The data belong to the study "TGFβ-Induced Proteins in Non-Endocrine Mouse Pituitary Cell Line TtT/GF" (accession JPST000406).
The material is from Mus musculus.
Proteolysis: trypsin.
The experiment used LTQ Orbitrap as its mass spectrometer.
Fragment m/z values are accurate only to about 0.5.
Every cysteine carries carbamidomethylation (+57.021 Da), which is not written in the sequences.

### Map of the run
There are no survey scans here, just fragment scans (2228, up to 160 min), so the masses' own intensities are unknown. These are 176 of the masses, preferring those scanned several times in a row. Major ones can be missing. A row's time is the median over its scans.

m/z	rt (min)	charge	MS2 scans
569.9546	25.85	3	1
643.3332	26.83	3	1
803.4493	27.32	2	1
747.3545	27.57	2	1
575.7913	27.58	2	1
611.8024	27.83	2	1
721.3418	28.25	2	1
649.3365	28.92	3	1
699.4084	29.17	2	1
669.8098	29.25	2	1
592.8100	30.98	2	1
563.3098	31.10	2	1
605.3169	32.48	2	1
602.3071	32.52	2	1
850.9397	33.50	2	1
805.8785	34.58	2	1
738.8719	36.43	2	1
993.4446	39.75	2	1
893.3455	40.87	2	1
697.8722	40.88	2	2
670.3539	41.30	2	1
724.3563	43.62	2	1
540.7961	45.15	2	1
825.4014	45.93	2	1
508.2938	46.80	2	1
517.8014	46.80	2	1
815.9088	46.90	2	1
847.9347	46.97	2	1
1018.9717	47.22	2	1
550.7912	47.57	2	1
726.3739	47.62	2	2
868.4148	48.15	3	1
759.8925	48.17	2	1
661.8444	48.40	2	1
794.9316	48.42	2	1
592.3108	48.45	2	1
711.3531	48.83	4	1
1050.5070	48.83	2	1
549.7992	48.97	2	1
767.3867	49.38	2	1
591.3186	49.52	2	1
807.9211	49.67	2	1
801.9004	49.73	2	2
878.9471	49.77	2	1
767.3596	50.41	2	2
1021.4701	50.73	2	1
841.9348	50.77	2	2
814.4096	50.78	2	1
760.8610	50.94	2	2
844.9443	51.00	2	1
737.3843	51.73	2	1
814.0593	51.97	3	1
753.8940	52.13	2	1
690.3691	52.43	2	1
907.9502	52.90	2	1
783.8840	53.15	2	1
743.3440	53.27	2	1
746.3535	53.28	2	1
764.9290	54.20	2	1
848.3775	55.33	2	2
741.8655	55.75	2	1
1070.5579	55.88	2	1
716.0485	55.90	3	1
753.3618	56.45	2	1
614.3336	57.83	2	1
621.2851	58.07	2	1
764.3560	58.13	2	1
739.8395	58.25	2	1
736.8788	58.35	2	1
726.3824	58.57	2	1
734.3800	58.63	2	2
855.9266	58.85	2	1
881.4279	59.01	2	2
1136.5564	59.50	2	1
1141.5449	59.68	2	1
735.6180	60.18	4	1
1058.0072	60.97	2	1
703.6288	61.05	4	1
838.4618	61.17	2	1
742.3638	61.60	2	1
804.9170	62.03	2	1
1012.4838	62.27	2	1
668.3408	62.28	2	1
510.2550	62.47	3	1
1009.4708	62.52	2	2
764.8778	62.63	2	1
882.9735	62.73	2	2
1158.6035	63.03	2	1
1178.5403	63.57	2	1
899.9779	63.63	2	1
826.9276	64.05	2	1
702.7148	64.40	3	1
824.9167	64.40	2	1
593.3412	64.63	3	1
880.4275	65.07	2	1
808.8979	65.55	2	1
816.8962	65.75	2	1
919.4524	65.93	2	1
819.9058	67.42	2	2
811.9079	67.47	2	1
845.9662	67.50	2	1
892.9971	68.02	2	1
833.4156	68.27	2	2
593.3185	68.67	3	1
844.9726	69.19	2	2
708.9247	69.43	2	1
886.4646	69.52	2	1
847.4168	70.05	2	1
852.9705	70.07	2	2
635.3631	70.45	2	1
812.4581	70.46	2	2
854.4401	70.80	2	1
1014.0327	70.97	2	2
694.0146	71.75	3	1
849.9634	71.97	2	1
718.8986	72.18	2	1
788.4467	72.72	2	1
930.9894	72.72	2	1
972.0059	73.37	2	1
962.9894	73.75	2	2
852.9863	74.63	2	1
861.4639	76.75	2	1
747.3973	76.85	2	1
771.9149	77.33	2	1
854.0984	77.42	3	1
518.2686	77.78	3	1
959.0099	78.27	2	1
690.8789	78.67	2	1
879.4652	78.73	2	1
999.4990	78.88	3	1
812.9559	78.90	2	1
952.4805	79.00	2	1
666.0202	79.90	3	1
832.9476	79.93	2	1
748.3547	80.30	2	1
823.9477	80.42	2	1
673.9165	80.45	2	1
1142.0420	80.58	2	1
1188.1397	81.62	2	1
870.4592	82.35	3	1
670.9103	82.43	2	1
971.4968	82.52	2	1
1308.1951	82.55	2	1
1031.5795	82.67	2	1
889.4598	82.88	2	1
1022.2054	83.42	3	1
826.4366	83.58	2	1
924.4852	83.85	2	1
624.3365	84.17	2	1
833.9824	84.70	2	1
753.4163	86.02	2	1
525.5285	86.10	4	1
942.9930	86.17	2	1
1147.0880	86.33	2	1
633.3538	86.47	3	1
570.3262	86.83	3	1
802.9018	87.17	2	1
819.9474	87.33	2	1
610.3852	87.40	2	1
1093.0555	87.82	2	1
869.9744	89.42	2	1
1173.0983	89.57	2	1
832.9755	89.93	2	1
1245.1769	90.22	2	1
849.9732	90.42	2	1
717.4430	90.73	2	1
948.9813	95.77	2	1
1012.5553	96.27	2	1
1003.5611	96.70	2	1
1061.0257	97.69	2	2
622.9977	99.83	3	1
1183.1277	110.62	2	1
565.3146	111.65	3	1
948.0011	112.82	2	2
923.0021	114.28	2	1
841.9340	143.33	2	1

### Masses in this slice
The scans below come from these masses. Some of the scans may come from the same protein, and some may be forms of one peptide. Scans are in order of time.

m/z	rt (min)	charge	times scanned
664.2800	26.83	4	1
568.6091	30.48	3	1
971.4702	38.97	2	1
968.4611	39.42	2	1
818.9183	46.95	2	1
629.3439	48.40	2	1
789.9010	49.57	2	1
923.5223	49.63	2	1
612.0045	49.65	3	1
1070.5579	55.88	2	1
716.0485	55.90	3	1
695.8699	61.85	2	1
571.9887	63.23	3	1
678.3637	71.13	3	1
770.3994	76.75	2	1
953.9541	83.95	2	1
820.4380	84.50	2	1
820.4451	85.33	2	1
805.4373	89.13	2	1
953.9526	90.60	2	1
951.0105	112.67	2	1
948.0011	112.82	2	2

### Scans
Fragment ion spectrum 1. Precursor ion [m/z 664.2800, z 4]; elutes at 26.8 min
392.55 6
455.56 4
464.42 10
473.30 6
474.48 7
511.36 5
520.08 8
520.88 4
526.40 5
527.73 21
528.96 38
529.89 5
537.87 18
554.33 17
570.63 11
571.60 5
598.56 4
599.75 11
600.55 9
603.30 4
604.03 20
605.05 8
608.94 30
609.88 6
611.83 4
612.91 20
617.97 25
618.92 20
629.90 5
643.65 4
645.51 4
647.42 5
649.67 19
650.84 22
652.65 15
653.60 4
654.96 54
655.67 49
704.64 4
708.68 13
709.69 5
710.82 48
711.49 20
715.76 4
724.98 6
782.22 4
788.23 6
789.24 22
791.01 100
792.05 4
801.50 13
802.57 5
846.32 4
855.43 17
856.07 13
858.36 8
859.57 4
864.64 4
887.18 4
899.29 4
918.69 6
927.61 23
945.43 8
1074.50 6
Candidates, best first: {"GYHANEEGSECVDVNECETGVHR[Label:13C(6)]": "90%"}
Protein: Fibulin-2 (Fbln2, P37889)
Interpreted peaks: 554.33 y9++, 604.03 y10++, 710.82 y12++, 791.01 y13++, 527.73 y13+++, 855.43 y14++, 599.75 y15+++, 927.61 y16++, 801.50 b7, 858.36 b8, 945.43 b9, 1074.50 b10, 537.87 b10++, 617.97 b11++, 724.98 b13++, 608.94 b11-H2O++, 802.57 b7 isotope

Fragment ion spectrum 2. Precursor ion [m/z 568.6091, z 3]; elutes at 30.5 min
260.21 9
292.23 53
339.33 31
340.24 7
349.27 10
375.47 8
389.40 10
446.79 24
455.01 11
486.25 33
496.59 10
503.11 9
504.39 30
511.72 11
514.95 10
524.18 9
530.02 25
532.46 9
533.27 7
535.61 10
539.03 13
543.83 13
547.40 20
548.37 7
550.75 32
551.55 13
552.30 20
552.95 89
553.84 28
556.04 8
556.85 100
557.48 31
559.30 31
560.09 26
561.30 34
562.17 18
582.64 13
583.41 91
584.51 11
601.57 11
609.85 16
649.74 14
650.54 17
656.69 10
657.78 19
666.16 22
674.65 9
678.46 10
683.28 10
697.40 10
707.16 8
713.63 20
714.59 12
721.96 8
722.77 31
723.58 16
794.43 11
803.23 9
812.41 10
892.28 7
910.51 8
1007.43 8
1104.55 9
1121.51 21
Candidates, best first: {"VPGHEASVDDNPFGTR[Label:13C(6)]": "99%"}
Protein: Liprin-beta-1 (Ppfibp1, Q8C8U0)
Interpreted peaks: 339.33 y3, 486.25 y4, 583.41 y5, 292.23 y5++, 697.40 y6, 349.27 y6++, 812.41 y7, 557.48 y10++, 657.78 y12++, 803.23 y15++, 678.46 b7, 389.40 b8++, 892.28 b9, 446.79 b9++, 1007.43 b10, 504.39 b10++, 1121.51 b11, 561.30 b11++, 609.85 b12++, 683.28 b13++, 552.30 b11-H2O++, 584.51 y5 isotope

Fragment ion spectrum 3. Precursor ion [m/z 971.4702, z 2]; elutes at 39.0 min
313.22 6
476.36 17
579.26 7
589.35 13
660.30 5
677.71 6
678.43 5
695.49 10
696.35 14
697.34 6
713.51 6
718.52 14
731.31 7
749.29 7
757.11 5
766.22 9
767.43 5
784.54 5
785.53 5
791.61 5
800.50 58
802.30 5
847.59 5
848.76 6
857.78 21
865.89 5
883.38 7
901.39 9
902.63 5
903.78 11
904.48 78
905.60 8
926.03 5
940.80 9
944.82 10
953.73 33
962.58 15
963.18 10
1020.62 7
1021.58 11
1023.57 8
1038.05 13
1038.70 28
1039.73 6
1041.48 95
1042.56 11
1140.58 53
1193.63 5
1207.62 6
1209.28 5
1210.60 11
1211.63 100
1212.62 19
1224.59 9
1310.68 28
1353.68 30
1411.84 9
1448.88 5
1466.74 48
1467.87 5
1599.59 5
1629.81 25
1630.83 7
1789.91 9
Candidates, best first: {"NLDSTTVAVHGEEIYCK[Label:13C(6)]": "99%"}
Protein: Cysteine and glycine-rich protein 1 (Csrp1, P97315)
Interpreted peaks: 313.22 y2, 476.36 y3, 589.35 y4, 718.52 y5, 847.59 y6, 904.48 y7, 1041.48 y8, 1140.58 y9, 1211.63 y10, 1310.68 y11, 1411.84 y12, 757.11 y13++, 800.50 y14++, 731.31 b7, 802.30 b8, 901.39 b9, 1038.70 b10, 1224.59 b12, 1353.68 b13, 1466.74 b14, 1629.81 b15, 1789.91 b16, 1023.57 y8-H2O, 1193.63 y10-H2O, 791.61 y14-H2O++, 713.51 b7-H2O, 784.54 b8-H2O, 883.38 b9-H2O, 1020.62 b10-H2O, 1021.58 b10-NH3, 1207.62 b12-NH3, 1448.88 b14-H2O, 962.58 parent-H2O++, 905.60 y7 isotope, 1039.73 b10 isotope, 1042.56 y8 isotope, 1212.62 y10 isotope, 1467.87 b14 isotope, 1630.83 b15 isotope

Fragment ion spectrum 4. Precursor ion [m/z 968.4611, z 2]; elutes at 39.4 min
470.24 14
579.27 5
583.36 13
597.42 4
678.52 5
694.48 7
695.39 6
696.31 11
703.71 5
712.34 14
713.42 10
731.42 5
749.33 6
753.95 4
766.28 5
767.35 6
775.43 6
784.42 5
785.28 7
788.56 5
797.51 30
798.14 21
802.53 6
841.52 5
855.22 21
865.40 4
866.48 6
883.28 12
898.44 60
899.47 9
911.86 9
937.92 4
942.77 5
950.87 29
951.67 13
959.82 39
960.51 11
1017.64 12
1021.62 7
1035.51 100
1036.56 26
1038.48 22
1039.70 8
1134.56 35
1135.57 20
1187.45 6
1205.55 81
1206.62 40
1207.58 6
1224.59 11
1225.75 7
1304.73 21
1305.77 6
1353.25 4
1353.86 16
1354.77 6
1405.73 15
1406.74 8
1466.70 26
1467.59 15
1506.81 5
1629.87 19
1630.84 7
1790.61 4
Relative to scan 3, the neutral mass is about 6.02 Da lighter. The peaks in common include scan 3's b7, b8, b10, b12, b13, b14 and b15. Shifted by that mass: that scan's y3 to 470.24, y4 to 583.36, y5 to 712.34, y6 to 841.52, y7 to 898.44.
Candidates, best first: {"NLDSTTVAVHGEEIYCK": "99%"}
Protein: Cysteine and glycine-rich protein 1 (Csrp1, P97315)
Interpreted peaks: 470.24 y3, 583.36 y4, 712.34 y5, 841.52 y6, 898.44 y7, 1035.51 y8, 1134.56 y9, 1205.55 y10, 1304.73 y11, 1405.73 y12, 1506.81 y13, 753.95 y13++, 797.51 y14++, 855.22 y15++, 911.86 y16++, 731.42 b7, 802.53 b8, 1038.48 b10, 1224.59 b12, 1353.86 b13, 1466.70 b14, 1629.87 b15, 788.56 y14-H2O++, 784.42 b8-H2O, 1021.62 b10-NH3, 959.82 parent-H2O++, 899.47 y7 isotope, 1036.56 y8 isotope, 1135.57 y9 isotope, 1206.62 y10 isotope, 1225.75 b12 isotope, 1305.77 y11 isotope, 1354.77 b13 isotope, 1406.74 y12 isotope, 1467.59 b14 isotope, 1630.84 b15 isotope

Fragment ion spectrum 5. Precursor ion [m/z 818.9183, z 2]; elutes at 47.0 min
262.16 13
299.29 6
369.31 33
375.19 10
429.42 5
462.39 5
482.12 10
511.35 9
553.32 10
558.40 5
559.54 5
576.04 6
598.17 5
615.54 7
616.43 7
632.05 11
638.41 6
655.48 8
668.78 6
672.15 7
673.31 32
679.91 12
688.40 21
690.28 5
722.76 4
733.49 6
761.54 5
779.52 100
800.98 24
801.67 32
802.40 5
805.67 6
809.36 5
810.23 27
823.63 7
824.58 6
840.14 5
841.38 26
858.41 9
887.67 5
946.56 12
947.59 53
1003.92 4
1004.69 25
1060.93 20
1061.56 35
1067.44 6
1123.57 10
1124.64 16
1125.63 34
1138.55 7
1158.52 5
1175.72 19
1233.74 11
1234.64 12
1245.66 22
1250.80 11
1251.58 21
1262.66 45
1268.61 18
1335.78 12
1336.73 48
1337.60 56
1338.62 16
Candidates, best first: {"FNISNGGPAPEAITDK[Label:13C(6)]": "99%"}
Protein: Phosphoglucomutase-1 (Pgm1, Q9D0F9)
Interpreted peaks: 369.31 y3, 553.32 y5, 779.52 y7, 947.59 y9, 1004.69 y10, 1061.56 y11, 1175.72 y12, 1262.66 y13, 632.05 y13++, 688.40 y14++, 262.16 b2, 375.19 b3, 462.39 b4, 690.28 b7, 858.41 b9, 1268.61 b13, 761.54 y7-H2O, 1245.66 y13-NH3, 558.40 b5-H2O, 616.43 b6-NH3, 673.31 b7-NH3, 841.38 b9-NH3, 1138.55 b12-NH3, 1251.58 b13-NH3, 810.23 parent-H2O++

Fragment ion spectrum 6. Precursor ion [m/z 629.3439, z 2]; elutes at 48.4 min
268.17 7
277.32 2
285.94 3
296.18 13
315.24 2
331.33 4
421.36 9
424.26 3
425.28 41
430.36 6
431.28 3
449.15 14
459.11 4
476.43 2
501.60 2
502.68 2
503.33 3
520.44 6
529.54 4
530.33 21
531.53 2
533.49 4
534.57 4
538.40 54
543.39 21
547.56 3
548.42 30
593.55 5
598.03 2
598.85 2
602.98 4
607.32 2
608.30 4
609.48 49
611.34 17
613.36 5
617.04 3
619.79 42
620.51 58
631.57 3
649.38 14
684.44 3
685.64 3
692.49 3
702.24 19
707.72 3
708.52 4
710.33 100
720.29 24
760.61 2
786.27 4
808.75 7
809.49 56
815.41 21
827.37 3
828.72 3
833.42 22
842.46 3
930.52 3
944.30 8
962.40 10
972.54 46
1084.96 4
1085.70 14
Candidates, best first: {"ATLYVTAIEDR[Label:13C(6)]": "99%"}
Protein: Protein arginine N-methyltransferase 1 (Prmt1, Q9JIF0)
Interpreted peaks: 296.18 y2, 425.28 y3, 538.40 y4, 609.48 y5, 710.33 y6, 809.49 y7, 972.54 y8, 1085.70 y9, 543.39 y9++, 449.15 b4, 548.42 b5, 649.38 b6, 720.29 b7, 833.42 b8, 962.40 b9, 268.17 b3-H2O, 530.33 b5-H2O, 702.24 b7-H2O, 815.41 b8-H2O, 421.36 a4, 620.51 parent-H2O++

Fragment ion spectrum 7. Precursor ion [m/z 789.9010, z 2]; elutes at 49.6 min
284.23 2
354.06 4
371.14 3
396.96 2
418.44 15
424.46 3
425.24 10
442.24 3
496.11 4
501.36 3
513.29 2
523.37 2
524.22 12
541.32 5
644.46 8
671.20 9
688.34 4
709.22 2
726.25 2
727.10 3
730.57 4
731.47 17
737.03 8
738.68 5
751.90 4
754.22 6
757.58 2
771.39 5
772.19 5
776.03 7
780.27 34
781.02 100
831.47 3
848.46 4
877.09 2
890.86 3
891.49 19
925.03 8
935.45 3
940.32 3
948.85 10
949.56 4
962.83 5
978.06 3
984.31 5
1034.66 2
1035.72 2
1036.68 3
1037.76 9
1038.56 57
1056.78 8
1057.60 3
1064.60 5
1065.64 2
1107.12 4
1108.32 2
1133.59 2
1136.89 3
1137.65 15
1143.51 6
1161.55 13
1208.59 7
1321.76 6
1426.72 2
Candidates, best first: {"QELAVFCSPEPPAK[Label:13C(6)]": "99%"}
Protein: Talin-1 (Tln1, P26039)
Interpreted peaks: 418.44 y4, 644.46 y6, 731.47 y7, 891.49 y8, 1038.56 y9, 1137.65 y10, 1208.59 y11, 1321.76 y12, 371.14 b3, 442.24 b4, 541.32 b5, 688.34 b6, 848.46 b7, 935.45 b8, 1161.55 b10, 1426.72 b13, 425.24 b4-NH3, 523.37 b5-H2O, 524.22 b5-NH3, 831.47 b7-NH3, 1143.51 b10-H2O, 513.29 a5, 1133.59 a10, 781.02 parent-H2O++

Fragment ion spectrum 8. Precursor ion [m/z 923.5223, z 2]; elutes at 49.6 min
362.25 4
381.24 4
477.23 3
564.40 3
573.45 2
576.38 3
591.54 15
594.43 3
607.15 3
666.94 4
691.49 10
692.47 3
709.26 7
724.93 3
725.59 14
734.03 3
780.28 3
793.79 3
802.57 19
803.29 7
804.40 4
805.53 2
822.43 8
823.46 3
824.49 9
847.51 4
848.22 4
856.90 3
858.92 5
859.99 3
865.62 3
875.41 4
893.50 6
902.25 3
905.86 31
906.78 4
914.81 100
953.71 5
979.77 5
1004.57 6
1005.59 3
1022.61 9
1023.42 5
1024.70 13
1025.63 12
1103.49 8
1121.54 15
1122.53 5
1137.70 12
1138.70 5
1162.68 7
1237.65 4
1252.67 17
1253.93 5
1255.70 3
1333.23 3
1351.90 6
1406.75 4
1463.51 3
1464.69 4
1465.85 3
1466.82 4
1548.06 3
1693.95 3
Candidates, best first: {"ELHDVDLAEVK[Label:13C(6)]PLVEK[Label:13C(6)]": "99%"}
Protein: Protein NDRG1 (Ndrg1, Q62433)
Interpreted peaks: 381.24 y3, 591.54 y5, 725.59 y6, 824.49 y7, 953.71 y8, 1024.70 y9, 1137.70 y10, 1252.67 y11, 1351.90 y12, 1466.82 y13, 802.57 y14++, 594.43 b5, 709.26 b6, 822.43 b7, 893.50 b8, 1022.61 b9, 1121.54 b10, 1255.70 b11, 1693.95 b15, 573.45 y5-H2O, 362.25 b3-H2O, 576.38 b5-H2O, 691.49 b6-H2O, 875.41 b8-H2O, 1004.57 b9-H2O, 1103.49 b10-H2O, 1237.65 b11-H2O, 914.81 parent-H2O++, 692.47 b6-H2O isotope, 823.46 b7 isotope, 1005.59 b9-H2O isotope, 1023.42 b9 isotope, 1122.53 b10 isotope, 1138.70 y10 isotope

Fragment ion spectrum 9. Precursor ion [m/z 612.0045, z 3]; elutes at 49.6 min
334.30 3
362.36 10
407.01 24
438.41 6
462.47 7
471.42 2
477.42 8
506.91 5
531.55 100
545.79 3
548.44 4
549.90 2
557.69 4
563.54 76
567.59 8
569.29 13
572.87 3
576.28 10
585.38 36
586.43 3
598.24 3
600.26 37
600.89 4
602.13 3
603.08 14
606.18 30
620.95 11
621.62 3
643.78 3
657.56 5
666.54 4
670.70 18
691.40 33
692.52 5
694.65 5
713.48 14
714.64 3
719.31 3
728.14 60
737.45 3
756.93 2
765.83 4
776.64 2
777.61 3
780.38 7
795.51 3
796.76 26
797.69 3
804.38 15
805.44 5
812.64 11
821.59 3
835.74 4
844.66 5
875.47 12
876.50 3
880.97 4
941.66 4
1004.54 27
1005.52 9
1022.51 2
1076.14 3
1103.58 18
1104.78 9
Against scan 8, this peptide measures about 12.04 Da lighter. The peaks in common include that scan's b9. Shifted by that mass, divided by the ion's charge: that scan's y6 to 713.48, y7 to 812.64, y8 to 941.66, y14++ to 796.76.
Candidates, best first: {"ELHDVDLAEVKPLVEK": "99%"}
Protein: Protein NDRG1 (Ndrg1, Q62433)
Interpreted peaks: 585.38 y5, 713.48 y6, 812.64 y7, 407.01 y7++, 941.66 y8, 506.91 y9++, 563.54 y10++, 620.95 y11++, 670.70 y12++, 728.14 y13++, 796.76 y14++, 531.55 y14+++, 569.29 y15+++, 1022.51 b9, 795.51 y7-NH3, 576.28 b5-H2O, 691.40 b6-H2O, 804.38 b7-H2O, 875.47 b8-H2O, 1004.54 b9-H2O, 1103.58 b10-H2O, 606.18 parent-H2O+++, 586.43 y5 isotope, 692.52 b6-H2O isotope, 714.64 y6 isotope, 805.44 b7-H2O isotope, 876.50 b8-H2O isotope, 1005.52 b9-H2O isotope

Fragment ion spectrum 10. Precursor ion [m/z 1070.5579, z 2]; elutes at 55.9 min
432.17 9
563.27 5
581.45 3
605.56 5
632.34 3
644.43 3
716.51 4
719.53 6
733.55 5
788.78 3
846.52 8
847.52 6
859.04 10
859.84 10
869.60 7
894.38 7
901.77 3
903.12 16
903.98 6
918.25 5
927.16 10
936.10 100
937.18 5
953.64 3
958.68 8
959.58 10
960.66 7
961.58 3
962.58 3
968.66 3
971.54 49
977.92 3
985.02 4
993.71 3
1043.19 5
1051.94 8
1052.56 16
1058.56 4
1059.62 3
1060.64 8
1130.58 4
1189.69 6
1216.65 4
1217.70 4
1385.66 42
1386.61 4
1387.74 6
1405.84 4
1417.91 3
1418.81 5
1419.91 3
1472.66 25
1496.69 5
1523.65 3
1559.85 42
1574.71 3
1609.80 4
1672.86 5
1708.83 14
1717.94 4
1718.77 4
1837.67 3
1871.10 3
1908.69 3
Candidates, best first: {"VVAPTISSPVCQEQLVEAGR": "99%"}
Protein: Talin-1 (Tln1, P26039)
Interpreted peaks: 432.17 y4, 644.43 y6, 1385.66 y12, 1472.66 y13, 1559.85 y14, 1672.86 y15, 936.10 y17++, 971.54 y18++, 581.45 b6, 1496.69 b14, 1609.80 b15, 1708.83 b16, 927.16 y17-H2O++, 563.27 b6-H2O, 1386.61 y12 isotope

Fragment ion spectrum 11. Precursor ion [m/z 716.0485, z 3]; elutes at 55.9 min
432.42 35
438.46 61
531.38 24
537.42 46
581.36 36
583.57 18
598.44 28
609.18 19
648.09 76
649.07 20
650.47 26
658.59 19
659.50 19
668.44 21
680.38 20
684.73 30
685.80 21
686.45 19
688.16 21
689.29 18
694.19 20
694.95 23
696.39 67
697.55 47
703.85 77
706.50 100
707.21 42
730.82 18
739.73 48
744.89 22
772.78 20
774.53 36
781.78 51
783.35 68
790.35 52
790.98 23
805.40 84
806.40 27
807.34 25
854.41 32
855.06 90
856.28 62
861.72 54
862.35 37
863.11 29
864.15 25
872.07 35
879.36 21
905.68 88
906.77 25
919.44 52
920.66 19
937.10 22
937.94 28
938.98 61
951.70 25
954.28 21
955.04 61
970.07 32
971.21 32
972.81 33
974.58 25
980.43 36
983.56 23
Compared with scan 10, this peptide measures about 6.02 Da heavier. Shared peaks include scan 10's b6. Shifted by that mass, divided by the ion's charge: that scan's y4 to 438.46, y6 to 650.47, y17++ to 938.98.
Candidates, best first: {"VVAPTISSPVCQEQLVEAGR[Label:13C(6)]": "99%"}
Protein: Talin-1 (Tln1, P26039)
Interpreted peaks: 438.46 y4, 537.42 y5, 650.47 y6, 598.44 y10++, 648.09 y11++, 696.39 y12++, 783.35 y14++, 938.98 y17++, 581.36 b6, 668.44 b7, 951.70 b10, 805.40 b15++, 855.06 b16++, 919.44 b17++, 955.04 b18++, 983.56 b19++, 974.58 y18++ or b19-H2O++

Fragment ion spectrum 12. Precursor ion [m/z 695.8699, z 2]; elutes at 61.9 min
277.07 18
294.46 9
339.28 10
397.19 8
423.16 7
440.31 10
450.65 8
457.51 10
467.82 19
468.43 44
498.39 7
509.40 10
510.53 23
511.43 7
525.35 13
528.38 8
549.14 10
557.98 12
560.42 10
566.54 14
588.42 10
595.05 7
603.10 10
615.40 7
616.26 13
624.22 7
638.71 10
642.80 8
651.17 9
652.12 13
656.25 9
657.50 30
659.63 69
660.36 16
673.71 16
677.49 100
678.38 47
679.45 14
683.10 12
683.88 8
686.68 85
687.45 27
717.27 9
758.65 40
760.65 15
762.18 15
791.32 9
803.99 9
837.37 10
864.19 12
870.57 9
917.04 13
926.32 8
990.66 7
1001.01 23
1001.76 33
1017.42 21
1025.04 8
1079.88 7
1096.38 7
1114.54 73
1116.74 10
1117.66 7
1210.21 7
Candidates, best first: {"LYLNETFSELR[Label:13C(6)]": "99%"}
Protein: Multifunctional protein CAD (Cad, B2RQC6)
Interpreted peaks: 294.46 y2, 423.16 y3, 510.53 y4, 657.50 y5, 758.65 y6, 1001.76 y8, 1114.54 y9, 557.98 y9++, 870.57 y7-NH3, 615.40 b5-H2O, 686.68 parent-H2O++, 511.43 y4 isotope

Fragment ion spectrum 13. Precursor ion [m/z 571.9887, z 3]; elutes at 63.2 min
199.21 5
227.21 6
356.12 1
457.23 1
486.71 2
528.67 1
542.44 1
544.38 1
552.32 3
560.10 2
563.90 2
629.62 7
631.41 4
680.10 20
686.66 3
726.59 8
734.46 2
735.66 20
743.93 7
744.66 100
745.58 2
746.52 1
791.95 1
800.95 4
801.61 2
Candidates, best first: {"LLETLGDVEIAELHR[Label:13C(6)]": "99%"}
Protein: Platelet-derived growth factor receptor beta (Pdgfrb, P05622)
Interpreted peaks: 631.41 y5, 486.71 y8++, 629.62 y11++, 680.10 y12++, 800.95 y14++, 227.21 b2, 563.90 y10-H2O++, 735.66 y13-H2O++, 552.32 b5-H2O, 199.21 a2, 744.66 y13++ or y6

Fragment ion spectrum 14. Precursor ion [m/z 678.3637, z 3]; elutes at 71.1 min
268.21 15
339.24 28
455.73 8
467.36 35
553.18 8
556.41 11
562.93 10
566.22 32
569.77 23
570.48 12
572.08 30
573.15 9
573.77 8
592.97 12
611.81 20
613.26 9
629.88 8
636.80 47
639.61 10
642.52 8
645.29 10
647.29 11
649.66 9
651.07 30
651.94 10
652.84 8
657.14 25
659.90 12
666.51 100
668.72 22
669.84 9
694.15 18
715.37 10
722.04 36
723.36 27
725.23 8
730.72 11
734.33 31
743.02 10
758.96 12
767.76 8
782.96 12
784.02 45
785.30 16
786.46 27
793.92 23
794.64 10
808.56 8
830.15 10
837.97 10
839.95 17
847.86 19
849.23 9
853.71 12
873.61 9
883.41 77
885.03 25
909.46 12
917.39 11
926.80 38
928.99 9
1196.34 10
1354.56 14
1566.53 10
Candidates, best first: {"LNEAAAGLNQAATELVQASR[Label:13C(6)]": "99%"}
Protein: Talin-1 (Tln1, P26039)
Interpreted peaks: 268.21 y2, 339.24 y3, 467.36 y4, 566.22 y5, 808.56 y7, 909.46 y8, 647.29 y12++, 767.76 y15++, 570.48 b6, 562.93 b12++, 613.26 b13++, 1354.56 b14, 734.33 b15++, 784.02 b16++, 847.86 b17++, 883.41 b18++, 926.80 b19++, 758.96 y15-H2O++, 794.64 y16-H2O++, 830.15 y17-H2O++, 553.18 b6-NH3, 725.23 b15-H2O++, 723.36 b8-NH3 or y14-H2O++

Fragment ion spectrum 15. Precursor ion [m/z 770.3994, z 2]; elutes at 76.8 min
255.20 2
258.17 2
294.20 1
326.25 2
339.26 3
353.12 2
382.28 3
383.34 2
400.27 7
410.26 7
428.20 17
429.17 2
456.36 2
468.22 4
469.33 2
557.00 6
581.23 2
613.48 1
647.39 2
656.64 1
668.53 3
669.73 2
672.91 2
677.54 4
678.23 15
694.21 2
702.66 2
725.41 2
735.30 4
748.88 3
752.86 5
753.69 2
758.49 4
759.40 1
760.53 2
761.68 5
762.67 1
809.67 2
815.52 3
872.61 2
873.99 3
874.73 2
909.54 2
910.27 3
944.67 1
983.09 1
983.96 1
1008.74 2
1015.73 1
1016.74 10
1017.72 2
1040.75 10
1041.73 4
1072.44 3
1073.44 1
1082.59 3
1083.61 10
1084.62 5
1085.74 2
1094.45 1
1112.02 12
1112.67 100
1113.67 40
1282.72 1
Candidates, best first: {"GEAGIPAEFSIWTR[Label:13C(6)]": "99%"}
Protein: Filamin-B (Flnb, Q80X90)
Interpreted peaks: 468.22 y3, 668.53 y5, 815.52 y6, 1112.67 y9, 557.00 y9++, 677.54 y12++, 258.17 b3, 428.20 b5, 1072.44 b11, 410.26 b5-H2O, 400.27 a5, 429.17 b5 isotope, 1073.44 b11 isotope, 1113.67 y9 isotope

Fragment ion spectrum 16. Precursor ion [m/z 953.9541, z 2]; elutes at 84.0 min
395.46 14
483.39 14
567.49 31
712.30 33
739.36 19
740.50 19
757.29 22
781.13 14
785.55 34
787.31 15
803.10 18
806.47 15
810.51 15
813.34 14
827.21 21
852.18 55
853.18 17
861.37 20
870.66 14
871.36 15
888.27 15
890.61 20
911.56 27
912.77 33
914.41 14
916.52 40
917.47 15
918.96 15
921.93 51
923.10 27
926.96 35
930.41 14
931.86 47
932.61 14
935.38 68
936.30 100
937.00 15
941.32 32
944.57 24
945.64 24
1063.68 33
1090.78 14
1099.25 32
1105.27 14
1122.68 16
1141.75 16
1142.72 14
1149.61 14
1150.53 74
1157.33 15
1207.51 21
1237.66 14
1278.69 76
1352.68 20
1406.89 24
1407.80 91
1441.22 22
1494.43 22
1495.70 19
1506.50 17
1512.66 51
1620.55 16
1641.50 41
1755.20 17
Candidates, best first: {"NATNVEQSFMTM[Oxidation]AAEIK[Label:13C(6)]": "98%"}
Protein: Ras-related protein Rab-1A (Rab1a, P62821)
Interpreted peaks: 395.46 y3, 785.55 y7, 916.52 y8, 1063.68 y9, 1150.53 y10, 1278.69 y11, 1407.80 y12, 861.37 y15++, 757.29 b7, 1122.68 b10, 1512.66 b14, 483.39 b5-NH3, 739.36 b7-H2O, 740.50 b7-NH3, 1352.68 b12-H2O, 1495.70 b14-NH3, 917.47 y8 isotope

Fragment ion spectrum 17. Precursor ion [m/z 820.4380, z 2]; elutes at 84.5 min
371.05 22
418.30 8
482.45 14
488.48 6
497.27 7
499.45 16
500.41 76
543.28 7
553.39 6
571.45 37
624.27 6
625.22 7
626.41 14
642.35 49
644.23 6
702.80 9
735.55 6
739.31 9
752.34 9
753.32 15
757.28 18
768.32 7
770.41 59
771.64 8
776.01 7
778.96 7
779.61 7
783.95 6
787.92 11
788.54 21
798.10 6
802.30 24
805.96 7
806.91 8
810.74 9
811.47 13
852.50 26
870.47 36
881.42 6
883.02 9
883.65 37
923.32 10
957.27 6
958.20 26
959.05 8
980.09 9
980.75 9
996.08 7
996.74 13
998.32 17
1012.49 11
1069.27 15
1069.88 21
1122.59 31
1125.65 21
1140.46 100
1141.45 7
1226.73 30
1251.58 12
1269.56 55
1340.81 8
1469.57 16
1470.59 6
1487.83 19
Candidates, best first: {"VAGSVTELIQAAEAM[Oxidation]K[Label:13C(6)]": "99%"}
Protein: Talin-1 (Tln1, P26039)
Interpreted peaks: 371.05 y3, 500.41 y4, 571.45 y5, 642.35 y6, 770.41 y7, 883.65 y8, 996.74 y9, 1125.65 y10, 1226.73 y11, 735.55 y14++, 644.23 b7, 757.28 b8, 870.47 b9, 1140.46 b12, 1269.56 b13, 1340.81 b14, 1487.83 b15, 553.39 y5-H2O, 624.27 y6-H2O, 625.22 y6-NH3, 752.34 y7-H2O, 753.32 y7-NH3, 497.27 b6-H2O, 626.41 b7-H2O, 739.31 b8-H2O, 852.50 b9-H2O, 1122.59 b12-H2O, 1251.58 b13-H2O, 1469.57 y14 or b15-H2O, 811.47 parent-H2O++, 1141.45 b12 isotope

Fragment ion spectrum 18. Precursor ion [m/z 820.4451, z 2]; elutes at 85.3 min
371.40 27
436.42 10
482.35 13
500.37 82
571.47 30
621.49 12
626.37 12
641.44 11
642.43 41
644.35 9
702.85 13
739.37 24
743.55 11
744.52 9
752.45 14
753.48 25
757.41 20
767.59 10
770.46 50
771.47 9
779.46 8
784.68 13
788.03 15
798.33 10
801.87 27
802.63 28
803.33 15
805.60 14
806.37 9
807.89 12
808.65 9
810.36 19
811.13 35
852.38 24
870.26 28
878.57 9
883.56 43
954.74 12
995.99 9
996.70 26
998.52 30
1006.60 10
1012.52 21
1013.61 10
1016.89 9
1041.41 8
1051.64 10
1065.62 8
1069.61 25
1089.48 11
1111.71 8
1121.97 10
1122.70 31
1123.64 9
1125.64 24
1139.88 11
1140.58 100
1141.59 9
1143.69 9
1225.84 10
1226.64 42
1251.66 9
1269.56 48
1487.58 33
Same precursor as scan 17. The peaks in common include scan 17's y4, y5, y6, y7, y8, y9, y10 and y11.
Candidates, best first: {"VAGSVTELIQAAEAM[Oxidation]K[Label:13C(6)]": "90%"}
Protein: Talin-1 (Tln1, P26039)
Interpreted peaks: 371.40 y3, 500.37 y4, 571.47 y5, 642.43 y6, 770.46 y7, 883.56 y8, 996.70 y9, 1125.64 y10, 1226.64 y11, 644.35 b7, 757.41 b8, 998.52 b10, 1069.61 b11, 1140.58 b12, 1269.56 b13, 1487.58 b15, 482.35 y4-H2O, 752.45 y7-H2O, 753.48 y7-NH3, 626.37 b7-H2O, 739.37 b8-H2O, 852.38 b9-H2O, 1051.64 b11-H2O, 1122.70 b12-H2O, 1251.66 b13-H2O, 811.13 parent-H2O++, 771.47 y7 isotope, 1141.59 b12 isotope

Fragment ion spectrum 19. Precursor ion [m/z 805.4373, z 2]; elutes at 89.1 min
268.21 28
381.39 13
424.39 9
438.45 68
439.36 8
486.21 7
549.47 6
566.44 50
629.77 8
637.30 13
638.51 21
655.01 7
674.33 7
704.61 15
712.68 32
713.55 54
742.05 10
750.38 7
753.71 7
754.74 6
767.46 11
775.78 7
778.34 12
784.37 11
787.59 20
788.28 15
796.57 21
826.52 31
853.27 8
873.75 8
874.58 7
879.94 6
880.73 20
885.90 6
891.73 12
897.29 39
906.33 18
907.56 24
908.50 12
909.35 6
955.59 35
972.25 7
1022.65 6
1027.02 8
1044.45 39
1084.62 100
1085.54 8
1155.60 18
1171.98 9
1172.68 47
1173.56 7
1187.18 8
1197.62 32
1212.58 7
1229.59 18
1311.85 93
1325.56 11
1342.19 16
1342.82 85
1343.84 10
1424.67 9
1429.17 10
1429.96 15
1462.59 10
Candidates, best first: {"NAINIEELFQGISR[Label:13C(6)]": "99%"}
Protein: Ras-related protein Rab-31 (Rab31, Q921E2)
Interpreted peaks: 268.21 y2, 381.39 y3, 438.45 y4, 566.44 y5, 713.55 y6, 826.52 y7, 955.59 y8, 1084.62 y9, 1197.62 y10, 1311.85 y11, 1424.67 y12, 784.37 b7, 897.29 b8, 1044.45 b9, 1172.68 b10, 1229.59 b11, 1342.82 b12, 1429.96 b13, 549.47 y5-NH3, 637.30 b6-H2O, 638.51 b6-NH3, 767.46 b7-NH3, 1155.60 b10-NH3, 1212.58 b11-NH3, 796.57 parent-H2O++, 439.36 y4 isotope, 1085.54 y9 isotope, 1173.56 b10 isotope, 1343.84 b12 isotope

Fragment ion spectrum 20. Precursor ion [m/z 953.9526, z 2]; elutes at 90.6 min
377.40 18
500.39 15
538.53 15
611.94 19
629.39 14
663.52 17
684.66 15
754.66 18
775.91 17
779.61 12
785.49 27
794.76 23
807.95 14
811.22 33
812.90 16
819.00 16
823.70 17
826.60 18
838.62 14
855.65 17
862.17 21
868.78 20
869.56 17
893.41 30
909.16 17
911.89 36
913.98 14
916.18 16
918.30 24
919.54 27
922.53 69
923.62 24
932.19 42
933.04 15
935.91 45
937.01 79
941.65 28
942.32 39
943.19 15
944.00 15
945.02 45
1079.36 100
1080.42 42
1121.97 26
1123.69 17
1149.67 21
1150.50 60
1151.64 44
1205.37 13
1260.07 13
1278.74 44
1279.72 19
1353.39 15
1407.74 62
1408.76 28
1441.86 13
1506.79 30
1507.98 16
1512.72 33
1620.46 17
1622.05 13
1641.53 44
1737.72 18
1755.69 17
Same precursor as scan 16, but 7 min later. Shared peaks include that scan's b14, y7, y10, y11 and y12.
Candidates, best first: {"NATNVEQSFMTM[Oxidation]AAEIK[Label:13C(6)]": "90%", "NATNVEQSFM[Oxidation]TMAAEIK[Label:13C(6)]": "5%"}
Protein: Ras-related protein Rab-1A (Rab1a, P62821)
Interpreted peaks (top candidate): 785.49 y7, 1150.50 y10, 1278.74 y11, 1407.74 y12, 1506.79 y13, 811.22 y14++, 500.39 b5, 629.39 b6, 1512.72 b14, 377.40 y3-H2O, 1737.72 b16-NH3, 945.02 parent-H2O++, 1151.64 y10 isotope, 1279.72 y11 isotope, 1408.76 y12 isotope, 1507.98 y13 isotope

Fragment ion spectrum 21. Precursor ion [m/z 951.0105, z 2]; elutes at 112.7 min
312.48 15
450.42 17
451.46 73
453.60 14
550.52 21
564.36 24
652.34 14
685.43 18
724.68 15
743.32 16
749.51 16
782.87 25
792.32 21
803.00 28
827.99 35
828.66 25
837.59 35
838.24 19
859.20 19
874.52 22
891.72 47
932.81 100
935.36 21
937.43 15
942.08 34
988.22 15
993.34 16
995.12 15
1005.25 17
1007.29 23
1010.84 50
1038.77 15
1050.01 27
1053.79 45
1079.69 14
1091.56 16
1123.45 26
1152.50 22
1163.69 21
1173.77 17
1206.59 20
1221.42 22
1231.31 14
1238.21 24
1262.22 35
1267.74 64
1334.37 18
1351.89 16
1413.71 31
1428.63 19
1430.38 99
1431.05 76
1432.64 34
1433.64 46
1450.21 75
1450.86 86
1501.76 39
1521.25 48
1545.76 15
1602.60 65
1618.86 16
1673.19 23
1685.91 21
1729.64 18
Candidates, best first: {"NLATAYDNFVELVANLK[Label:13C(6)]": "99%"}
Protein: Programmed cell death 6-interacting protein (Pdcd6ip, Q9WU78)
Interpreted peaks: 451.46 y4, 550.52 y5, 891.72 y8, 1038.77 y9, 1267.74 y11, 1431.05 y12, 1501.76 y13, 837.59 y15++, 749.51 b7, 1351.89 b12, 1450.86 b13, 1091.56 b10-H2O, 1618.86 b15-NH3, 942.08 parent-H2O++

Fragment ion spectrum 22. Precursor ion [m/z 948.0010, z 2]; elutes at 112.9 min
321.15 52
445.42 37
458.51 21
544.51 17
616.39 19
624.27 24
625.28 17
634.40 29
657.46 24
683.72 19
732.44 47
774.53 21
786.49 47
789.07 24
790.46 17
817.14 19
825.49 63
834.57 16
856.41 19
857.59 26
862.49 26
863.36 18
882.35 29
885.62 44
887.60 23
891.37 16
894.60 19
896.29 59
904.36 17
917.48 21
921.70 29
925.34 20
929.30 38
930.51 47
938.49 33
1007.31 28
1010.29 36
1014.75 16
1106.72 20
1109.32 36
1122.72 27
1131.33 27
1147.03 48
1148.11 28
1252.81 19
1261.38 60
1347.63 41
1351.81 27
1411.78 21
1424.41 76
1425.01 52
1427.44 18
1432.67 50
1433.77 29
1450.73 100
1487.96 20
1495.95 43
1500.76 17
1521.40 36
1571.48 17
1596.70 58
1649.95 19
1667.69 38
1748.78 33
Against scan 21, the neutral mass is about 6.02 Da lighter. Recurring here: scan 21's b12 and b13. Shifted by that mass, divided by the ion's charge: that scan's y4 to 445.42, y8 to 885.62, y11 to 1261.38, y13 to 1495.95, y15++ to 834.57.
Candidates, best first: {"NLATAYDNFVELVANLK": "99%"}
Protein: Programmed cell death 6-interacting protein (Pdcd6ip, Q9WU78)
Interpreted peaks: 445.42 y4, 657.46 y6, 786.49 y7, 885.62 y8, 1261.38 y11, 1424.41 y12, 1495.95 y13, 1596.70 y14, 1667.69 y15, 834.57 y15++, 891.37 y16++, 634.40 b6, 1010.29 b9, 1109.32 b10, 1351.81 b12, 1450.73 b13, 1748.78 b16, 616.39 b6-H2O, 1432.67 b13-H2O, 1433.77 b13-H2O isotope

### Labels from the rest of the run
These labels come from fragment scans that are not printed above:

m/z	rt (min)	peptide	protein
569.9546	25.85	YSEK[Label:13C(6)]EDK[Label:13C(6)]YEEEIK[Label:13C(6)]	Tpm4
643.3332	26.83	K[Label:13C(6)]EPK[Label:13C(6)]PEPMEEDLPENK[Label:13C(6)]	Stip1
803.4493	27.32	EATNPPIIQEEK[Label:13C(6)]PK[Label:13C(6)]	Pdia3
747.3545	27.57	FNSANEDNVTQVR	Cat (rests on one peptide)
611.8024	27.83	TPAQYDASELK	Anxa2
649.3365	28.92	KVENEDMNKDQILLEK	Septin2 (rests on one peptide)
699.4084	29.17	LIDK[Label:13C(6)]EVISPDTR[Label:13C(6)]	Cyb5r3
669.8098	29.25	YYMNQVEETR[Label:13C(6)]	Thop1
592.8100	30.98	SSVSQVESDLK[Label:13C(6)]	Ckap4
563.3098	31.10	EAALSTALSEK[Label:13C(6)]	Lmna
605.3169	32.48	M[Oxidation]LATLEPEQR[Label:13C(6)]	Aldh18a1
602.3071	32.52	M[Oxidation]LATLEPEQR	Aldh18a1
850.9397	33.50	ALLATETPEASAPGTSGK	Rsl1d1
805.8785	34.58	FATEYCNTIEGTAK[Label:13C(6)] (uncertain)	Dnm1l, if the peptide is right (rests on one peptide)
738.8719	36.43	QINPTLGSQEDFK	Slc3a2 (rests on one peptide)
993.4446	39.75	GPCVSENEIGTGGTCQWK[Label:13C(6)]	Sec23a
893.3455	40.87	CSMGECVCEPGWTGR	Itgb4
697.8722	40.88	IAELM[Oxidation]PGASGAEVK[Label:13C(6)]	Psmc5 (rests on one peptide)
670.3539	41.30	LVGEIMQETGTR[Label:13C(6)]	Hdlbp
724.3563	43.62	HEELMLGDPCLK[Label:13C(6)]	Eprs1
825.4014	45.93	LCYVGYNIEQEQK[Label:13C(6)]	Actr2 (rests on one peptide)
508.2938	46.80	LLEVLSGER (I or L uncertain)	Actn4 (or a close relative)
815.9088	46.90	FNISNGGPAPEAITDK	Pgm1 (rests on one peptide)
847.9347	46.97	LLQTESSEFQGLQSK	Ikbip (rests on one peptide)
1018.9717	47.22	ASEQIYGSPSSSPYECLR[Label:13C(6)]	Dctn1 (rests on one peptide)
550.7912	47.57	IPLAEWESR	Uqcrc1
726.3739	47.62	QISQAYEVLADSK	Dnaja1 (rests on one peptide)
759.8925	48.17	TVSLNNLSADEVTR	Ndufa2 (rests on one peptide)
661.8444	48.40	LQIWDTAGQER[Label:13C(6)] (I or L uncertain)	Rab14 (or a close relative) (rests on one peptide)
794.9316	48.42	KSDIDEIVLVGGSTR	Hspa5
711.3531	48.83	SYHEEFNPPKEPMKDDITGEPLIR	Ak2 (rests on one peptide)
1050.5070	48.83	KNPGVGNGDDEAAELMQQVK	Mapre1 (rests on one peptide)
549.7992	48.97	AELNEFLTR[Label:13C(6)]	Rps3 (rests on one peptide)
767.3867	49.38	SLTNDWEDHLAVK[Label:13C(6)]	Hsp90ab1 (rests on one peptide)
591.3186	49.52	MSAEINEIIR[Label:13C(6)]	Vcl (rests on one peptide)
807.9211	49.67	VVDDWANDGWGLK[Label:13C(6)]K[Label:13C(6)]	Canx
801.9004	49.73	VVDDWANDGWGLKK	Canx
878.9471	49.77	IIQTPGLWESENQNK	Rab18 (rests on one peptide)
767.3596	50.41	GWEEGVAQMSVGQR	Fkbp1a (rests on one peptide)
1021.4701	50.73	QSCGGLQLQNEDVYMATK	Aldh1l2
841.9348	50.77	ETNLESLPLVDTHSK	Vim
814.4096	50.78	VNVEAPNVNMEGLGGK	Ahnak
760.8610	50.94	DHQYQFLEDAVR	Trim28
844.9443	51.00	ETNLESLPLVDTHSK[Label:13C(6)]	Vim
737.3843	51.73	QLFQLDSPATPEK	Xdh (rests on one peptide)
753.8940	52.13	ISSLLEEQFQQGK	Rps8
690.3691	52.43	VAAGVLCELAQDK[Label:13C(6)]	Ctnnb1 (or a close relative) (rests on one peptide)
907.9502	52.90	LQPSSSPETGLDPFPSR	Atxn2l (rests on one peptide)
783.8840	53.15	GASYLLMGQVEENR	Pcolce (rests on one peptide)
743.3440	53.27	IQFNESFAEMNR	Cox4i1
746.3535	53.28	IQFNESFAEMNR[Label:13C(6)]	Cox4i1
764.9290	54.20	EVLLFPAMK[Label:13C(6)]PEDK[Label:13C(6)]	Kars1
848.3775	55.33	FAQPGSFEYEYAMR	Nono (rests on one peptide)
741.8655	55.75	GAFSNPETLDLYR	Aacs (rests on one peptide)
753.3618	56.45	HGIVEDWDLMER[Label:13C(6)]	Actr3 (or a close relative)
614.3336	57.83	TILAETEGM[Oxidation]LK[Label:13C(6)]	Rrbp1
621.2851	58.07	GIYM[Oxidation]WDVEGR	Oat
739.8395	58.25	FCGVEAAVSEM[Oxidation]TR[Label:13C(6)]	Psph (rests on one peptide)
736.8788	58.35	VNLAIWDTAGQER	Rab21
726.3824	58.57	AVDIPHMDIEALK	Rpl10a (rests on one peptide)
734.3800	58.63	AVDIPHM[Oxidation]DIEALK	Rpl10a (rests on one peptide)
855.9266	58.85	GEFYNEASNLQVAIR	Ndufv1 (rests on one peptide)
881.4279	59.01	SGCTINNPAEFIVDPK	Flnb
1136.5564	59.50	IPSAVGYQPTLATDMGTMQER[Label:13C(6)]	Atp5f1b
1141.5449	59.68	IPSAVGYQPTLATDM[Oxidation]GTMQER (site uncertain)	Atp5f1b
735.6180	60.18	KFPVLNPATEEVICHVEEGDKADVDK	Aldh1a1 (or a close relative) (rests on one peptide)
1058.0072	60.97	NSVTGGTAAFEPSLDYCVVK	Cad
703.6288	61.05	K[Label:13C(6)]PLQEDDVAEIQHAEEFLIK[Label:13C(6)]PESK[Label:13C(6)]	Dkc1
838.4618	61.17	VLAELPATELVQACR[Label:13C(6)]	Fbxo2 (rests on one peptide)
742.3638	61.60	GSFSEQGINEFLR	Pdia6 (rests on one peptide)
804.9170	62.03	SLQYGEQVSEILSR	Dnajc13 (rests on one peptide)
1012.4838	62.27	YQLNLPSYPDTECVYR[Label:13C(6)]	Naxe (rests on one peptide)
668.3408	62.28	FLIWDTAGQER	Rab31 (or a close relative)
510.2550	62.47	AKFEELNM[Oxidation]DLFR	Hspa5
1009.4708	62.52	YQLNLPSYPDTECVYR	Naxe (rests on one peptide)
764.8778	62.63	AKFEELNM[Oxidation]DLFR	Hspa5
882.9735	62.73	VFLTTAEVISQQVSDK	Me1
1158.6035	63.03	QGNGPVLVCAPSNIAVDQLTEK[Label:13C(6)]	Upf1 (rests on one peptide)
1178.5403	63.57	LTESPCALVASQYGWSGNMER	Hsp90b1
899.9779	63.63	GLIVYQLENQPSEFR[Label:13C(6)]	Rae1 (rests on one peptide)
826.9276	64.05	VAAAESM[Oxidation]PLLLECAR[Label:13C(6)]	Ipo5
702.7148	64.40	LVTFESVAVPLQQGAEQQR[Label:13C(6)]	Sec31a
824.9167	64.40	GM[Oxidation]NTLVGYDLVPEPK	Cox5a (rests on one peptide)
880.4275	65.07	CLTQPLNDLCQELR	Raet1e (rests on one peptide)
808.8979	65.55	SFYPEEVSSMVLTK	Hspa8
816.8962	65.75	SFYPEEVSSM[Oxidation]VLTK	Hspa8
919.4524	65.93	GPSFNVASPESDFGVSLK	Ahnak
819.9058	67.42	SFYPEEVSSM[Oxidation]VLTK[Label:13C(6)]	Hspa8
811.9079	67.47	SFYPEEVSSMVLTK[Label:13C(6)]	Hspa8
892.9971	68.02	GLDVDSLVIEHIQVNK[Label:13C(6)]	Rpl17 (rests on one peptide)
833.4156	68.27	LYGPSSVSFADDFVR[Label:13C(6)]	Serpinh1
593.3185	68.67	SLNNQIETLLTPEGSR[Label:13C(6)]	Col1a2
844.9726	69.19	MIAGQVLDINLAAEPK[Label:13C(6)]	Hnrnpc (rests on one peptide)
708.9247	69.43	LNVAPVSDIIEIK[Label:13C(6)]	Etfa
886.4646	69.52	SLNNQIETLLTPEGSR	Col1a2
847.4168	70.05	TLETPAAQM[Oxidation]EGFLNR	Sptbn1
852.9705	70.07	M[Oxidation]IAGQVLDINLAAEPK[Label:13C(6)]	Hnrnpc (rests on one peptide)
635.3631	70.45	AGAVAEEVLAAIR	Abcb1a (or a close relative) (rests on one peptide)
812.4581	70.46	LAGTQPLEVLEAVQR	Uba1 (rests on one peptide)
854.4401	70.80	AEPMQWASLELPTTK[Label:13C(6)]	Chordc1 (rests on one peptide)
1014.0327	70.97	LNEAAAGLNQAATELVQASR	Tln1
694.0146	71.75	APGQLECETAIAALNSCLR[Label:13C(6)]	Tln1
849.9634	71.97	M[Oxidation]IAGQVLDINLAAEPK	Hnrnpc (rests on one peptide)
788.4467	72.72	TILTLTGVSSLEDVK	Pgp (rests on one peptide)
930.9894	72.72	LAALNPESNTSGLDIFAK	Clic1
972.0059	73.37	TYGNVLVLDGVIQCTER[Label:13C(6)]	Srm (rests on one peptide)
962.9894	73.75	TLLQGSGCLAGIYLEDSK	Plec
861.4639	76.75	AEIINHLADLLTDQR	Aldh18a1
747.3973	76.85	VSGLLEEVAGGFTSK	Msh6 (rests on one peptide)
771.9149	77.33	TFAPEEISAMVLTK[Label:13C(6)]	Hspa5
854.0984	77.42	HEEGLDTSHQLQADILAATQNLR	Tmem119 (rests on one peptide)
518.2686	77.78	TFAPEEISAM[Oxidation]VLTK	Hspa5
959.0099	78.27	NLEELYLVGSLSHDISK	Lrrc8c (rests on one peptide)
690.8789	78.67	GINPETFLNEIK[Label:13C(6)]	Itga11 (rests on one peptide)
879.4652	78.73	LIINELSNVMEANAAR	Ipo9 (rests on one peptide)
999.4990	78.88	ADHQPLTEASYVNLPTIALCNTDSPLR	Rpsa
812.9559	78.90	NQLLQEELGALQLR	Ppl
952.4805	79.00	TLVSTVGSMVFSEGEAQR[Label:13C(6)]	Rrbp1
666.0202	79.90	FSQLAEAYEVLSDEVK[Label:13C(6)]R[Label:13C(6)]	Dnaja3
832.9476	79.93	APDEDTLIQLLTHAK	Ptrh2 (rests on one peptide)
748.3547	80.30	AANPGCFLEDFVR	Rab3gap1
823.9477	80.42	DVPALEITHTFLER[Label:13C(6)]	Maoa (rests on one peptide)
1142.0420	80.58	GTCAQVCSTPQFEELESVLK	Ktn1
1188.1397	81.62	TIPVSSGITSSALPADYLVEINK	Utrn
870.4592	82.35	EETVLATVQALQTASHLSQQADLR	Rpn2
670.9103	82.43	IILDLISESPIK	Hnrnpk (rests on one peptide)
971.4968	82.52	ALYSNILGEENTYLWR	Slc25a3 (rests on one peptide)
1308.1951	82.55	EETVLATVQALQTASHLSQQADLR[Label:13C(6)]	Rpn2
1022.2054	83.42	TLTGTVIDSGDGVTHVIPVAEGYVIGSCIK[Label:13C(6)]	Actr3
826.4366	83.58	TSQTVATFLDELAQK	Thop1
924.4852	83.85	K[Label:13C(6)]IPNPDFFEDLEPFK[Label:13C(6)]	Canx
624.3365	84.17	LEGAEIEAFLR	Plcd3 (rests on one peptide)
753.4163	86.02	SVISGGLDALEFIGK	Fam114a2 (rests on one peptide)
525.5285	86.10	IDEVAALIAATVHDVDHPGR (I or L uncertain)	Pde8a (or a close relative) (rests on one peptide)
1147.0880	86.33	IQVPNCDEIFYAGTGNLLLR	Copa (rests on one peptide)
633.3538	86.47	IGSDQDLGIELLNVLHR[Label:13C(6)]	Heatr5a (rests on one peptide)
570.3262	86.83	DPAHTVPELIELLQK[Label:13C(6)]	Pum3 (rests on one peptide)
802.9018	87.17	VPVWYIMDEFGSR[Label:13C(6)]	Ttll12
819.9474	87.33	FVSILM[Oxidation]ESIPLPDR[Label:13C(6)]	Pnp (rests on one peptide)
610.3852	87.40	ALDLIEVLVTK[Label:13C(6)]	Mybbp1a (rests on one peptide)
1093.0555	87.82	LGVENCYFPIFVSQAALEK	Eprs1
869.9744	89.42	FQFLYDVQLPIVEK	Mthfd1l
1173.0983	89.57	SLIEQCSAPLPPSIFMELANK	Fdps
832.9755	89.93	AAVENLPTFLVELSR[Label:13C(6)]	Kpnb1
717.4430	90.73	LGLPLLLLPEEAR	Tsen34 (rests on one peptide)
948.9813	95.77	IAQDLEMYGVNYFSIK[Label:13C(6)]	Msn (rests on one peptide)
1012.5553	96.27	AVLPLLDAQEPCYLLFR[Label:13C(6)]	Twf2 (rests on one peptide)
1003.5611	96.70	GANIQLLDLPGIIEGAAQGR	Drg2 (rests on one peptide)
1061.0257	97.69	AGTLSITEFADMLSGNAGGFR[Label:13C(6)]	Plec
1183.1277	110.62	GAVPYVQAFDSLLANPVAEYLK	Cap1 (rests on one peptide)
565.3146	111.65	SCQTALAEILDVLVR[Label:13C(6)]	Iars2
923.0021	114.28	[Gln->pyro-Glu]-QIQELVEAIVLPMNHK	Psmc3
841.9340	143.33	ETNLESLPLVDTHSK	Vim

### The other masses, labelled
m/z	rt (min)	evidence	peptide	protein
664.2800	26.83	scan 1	GYHANEEGSECVDVNECETGVHR[Label:13C(6)]	Fbln2
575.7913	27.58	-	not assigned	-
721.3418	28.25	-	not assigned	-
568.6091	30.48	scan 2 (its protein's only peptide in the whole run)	VPGHEASVDDNPFGTR[Label:13C(6)]	Ppfibp1 (rests on one peptide)
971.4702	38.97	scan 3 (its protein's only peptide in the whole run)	NLDSTTVAVHGEEIYCK[Label:13C(6)]	Csrp1 (rests on one peptide)
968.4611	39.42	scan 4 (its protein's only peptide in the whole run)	NLDSTTVAVHGEEIYCK	Csrp1 (rests on one peptide)
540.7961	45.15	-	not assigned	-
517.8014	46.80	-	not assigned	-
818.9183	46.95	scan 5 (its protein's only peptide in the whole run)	FNISNGGPAPEAITDK[Label:13C(6)]	Pgm1 (rests on one peptide)
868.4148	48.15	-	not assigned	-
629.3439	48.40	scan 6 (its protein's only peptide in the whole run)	ATLYVTAIEDR[Label:13C(6)]	Prmt1 (rests on one peptide)
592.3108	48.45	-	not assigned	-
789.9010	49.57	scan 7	QELAVFCSPEPPAK[Label:13C(6)]	Tln1
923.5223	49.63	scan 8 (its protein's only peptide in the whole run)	ELHDVDLAEVK[Label:13C(6)]PLVEK[Label:13C(6)]	Ndrg1 (rests on one peptide)
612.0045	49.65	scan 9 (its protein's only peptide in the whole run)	ELHDVDLAEVKPLVEK	Ndrg1 (rests on one peptide)
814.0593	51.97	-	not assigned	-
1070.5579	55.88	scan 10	VVAPTISSPVCQEQLVEAGR	Tln1
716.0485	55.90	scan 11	VVAPTISSPVCQEQLVEAGR[Label:13C(6)]	Tln1
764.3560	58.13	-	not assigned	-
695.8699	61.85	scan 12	LYLNETFSELR[Label:13C(6)]	Cad
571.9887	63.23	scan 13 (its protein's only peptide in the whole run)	LLETLGDVEIAELHR[Label:13C(6)]	Pdgfrb (rests on one peptide)
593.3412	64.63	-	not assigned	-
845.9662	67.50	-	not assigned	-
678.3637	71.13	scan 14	LNEAAAGLNQAATELVQASR[Label:13C(6)]	Tln1
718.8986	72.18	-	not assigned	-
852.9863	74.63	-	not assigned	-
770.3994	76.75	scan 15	GEAGIPAEFSIWTR[Label:13C(6)]	Flnb
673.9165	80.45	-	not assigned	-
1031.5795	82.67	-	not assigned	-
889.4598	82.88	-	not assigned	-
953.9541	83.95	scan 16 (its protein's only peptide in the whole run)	NATNVEQSFMTM[Oxidation]AAEIK[Label:13C(6)]	Rab1a (rests on one peptide)
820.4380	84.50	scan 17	VAGSVTELIQAAEAM[Oxidation]K[Label:13C(6)]	Tln1
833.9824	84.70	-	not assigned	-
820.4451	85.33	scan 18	VAGSVTELIQAAEAM[Oxidation]K[Label:13C(6)]	Tln1
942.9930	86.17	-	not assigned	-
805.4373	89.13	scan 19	NAINIEELFQGISR[Label:13C(6)]	Rab31
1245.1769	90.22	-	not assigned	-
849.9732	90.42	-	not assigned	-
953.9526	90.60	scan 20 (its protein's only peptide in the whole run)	NATNVEQSFMTM[Oxidation]AAEIK[Label:13C(6)] (site uncertain)	Rab1a (rests on one peptide)
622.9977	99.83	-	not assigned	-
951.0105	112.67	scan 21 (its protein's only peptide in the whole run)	NLATAYDNFVELVANLK[Label:13C(6)]	Pdcd6ip (rests on one peptide)
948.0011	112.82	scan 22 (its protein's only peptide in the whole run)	NLATAYDNFVELVANLK	Pdcd6ip (rests on one peptide)

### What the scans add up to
- Scans 7, 10, 11, 14, 17 and 18: 4 peptides of Talin-1 (Tln1, P26039). These scans cover residues 722-741, 1242-1261, 2155-2168 and 2276-2291 of its 2541 residues.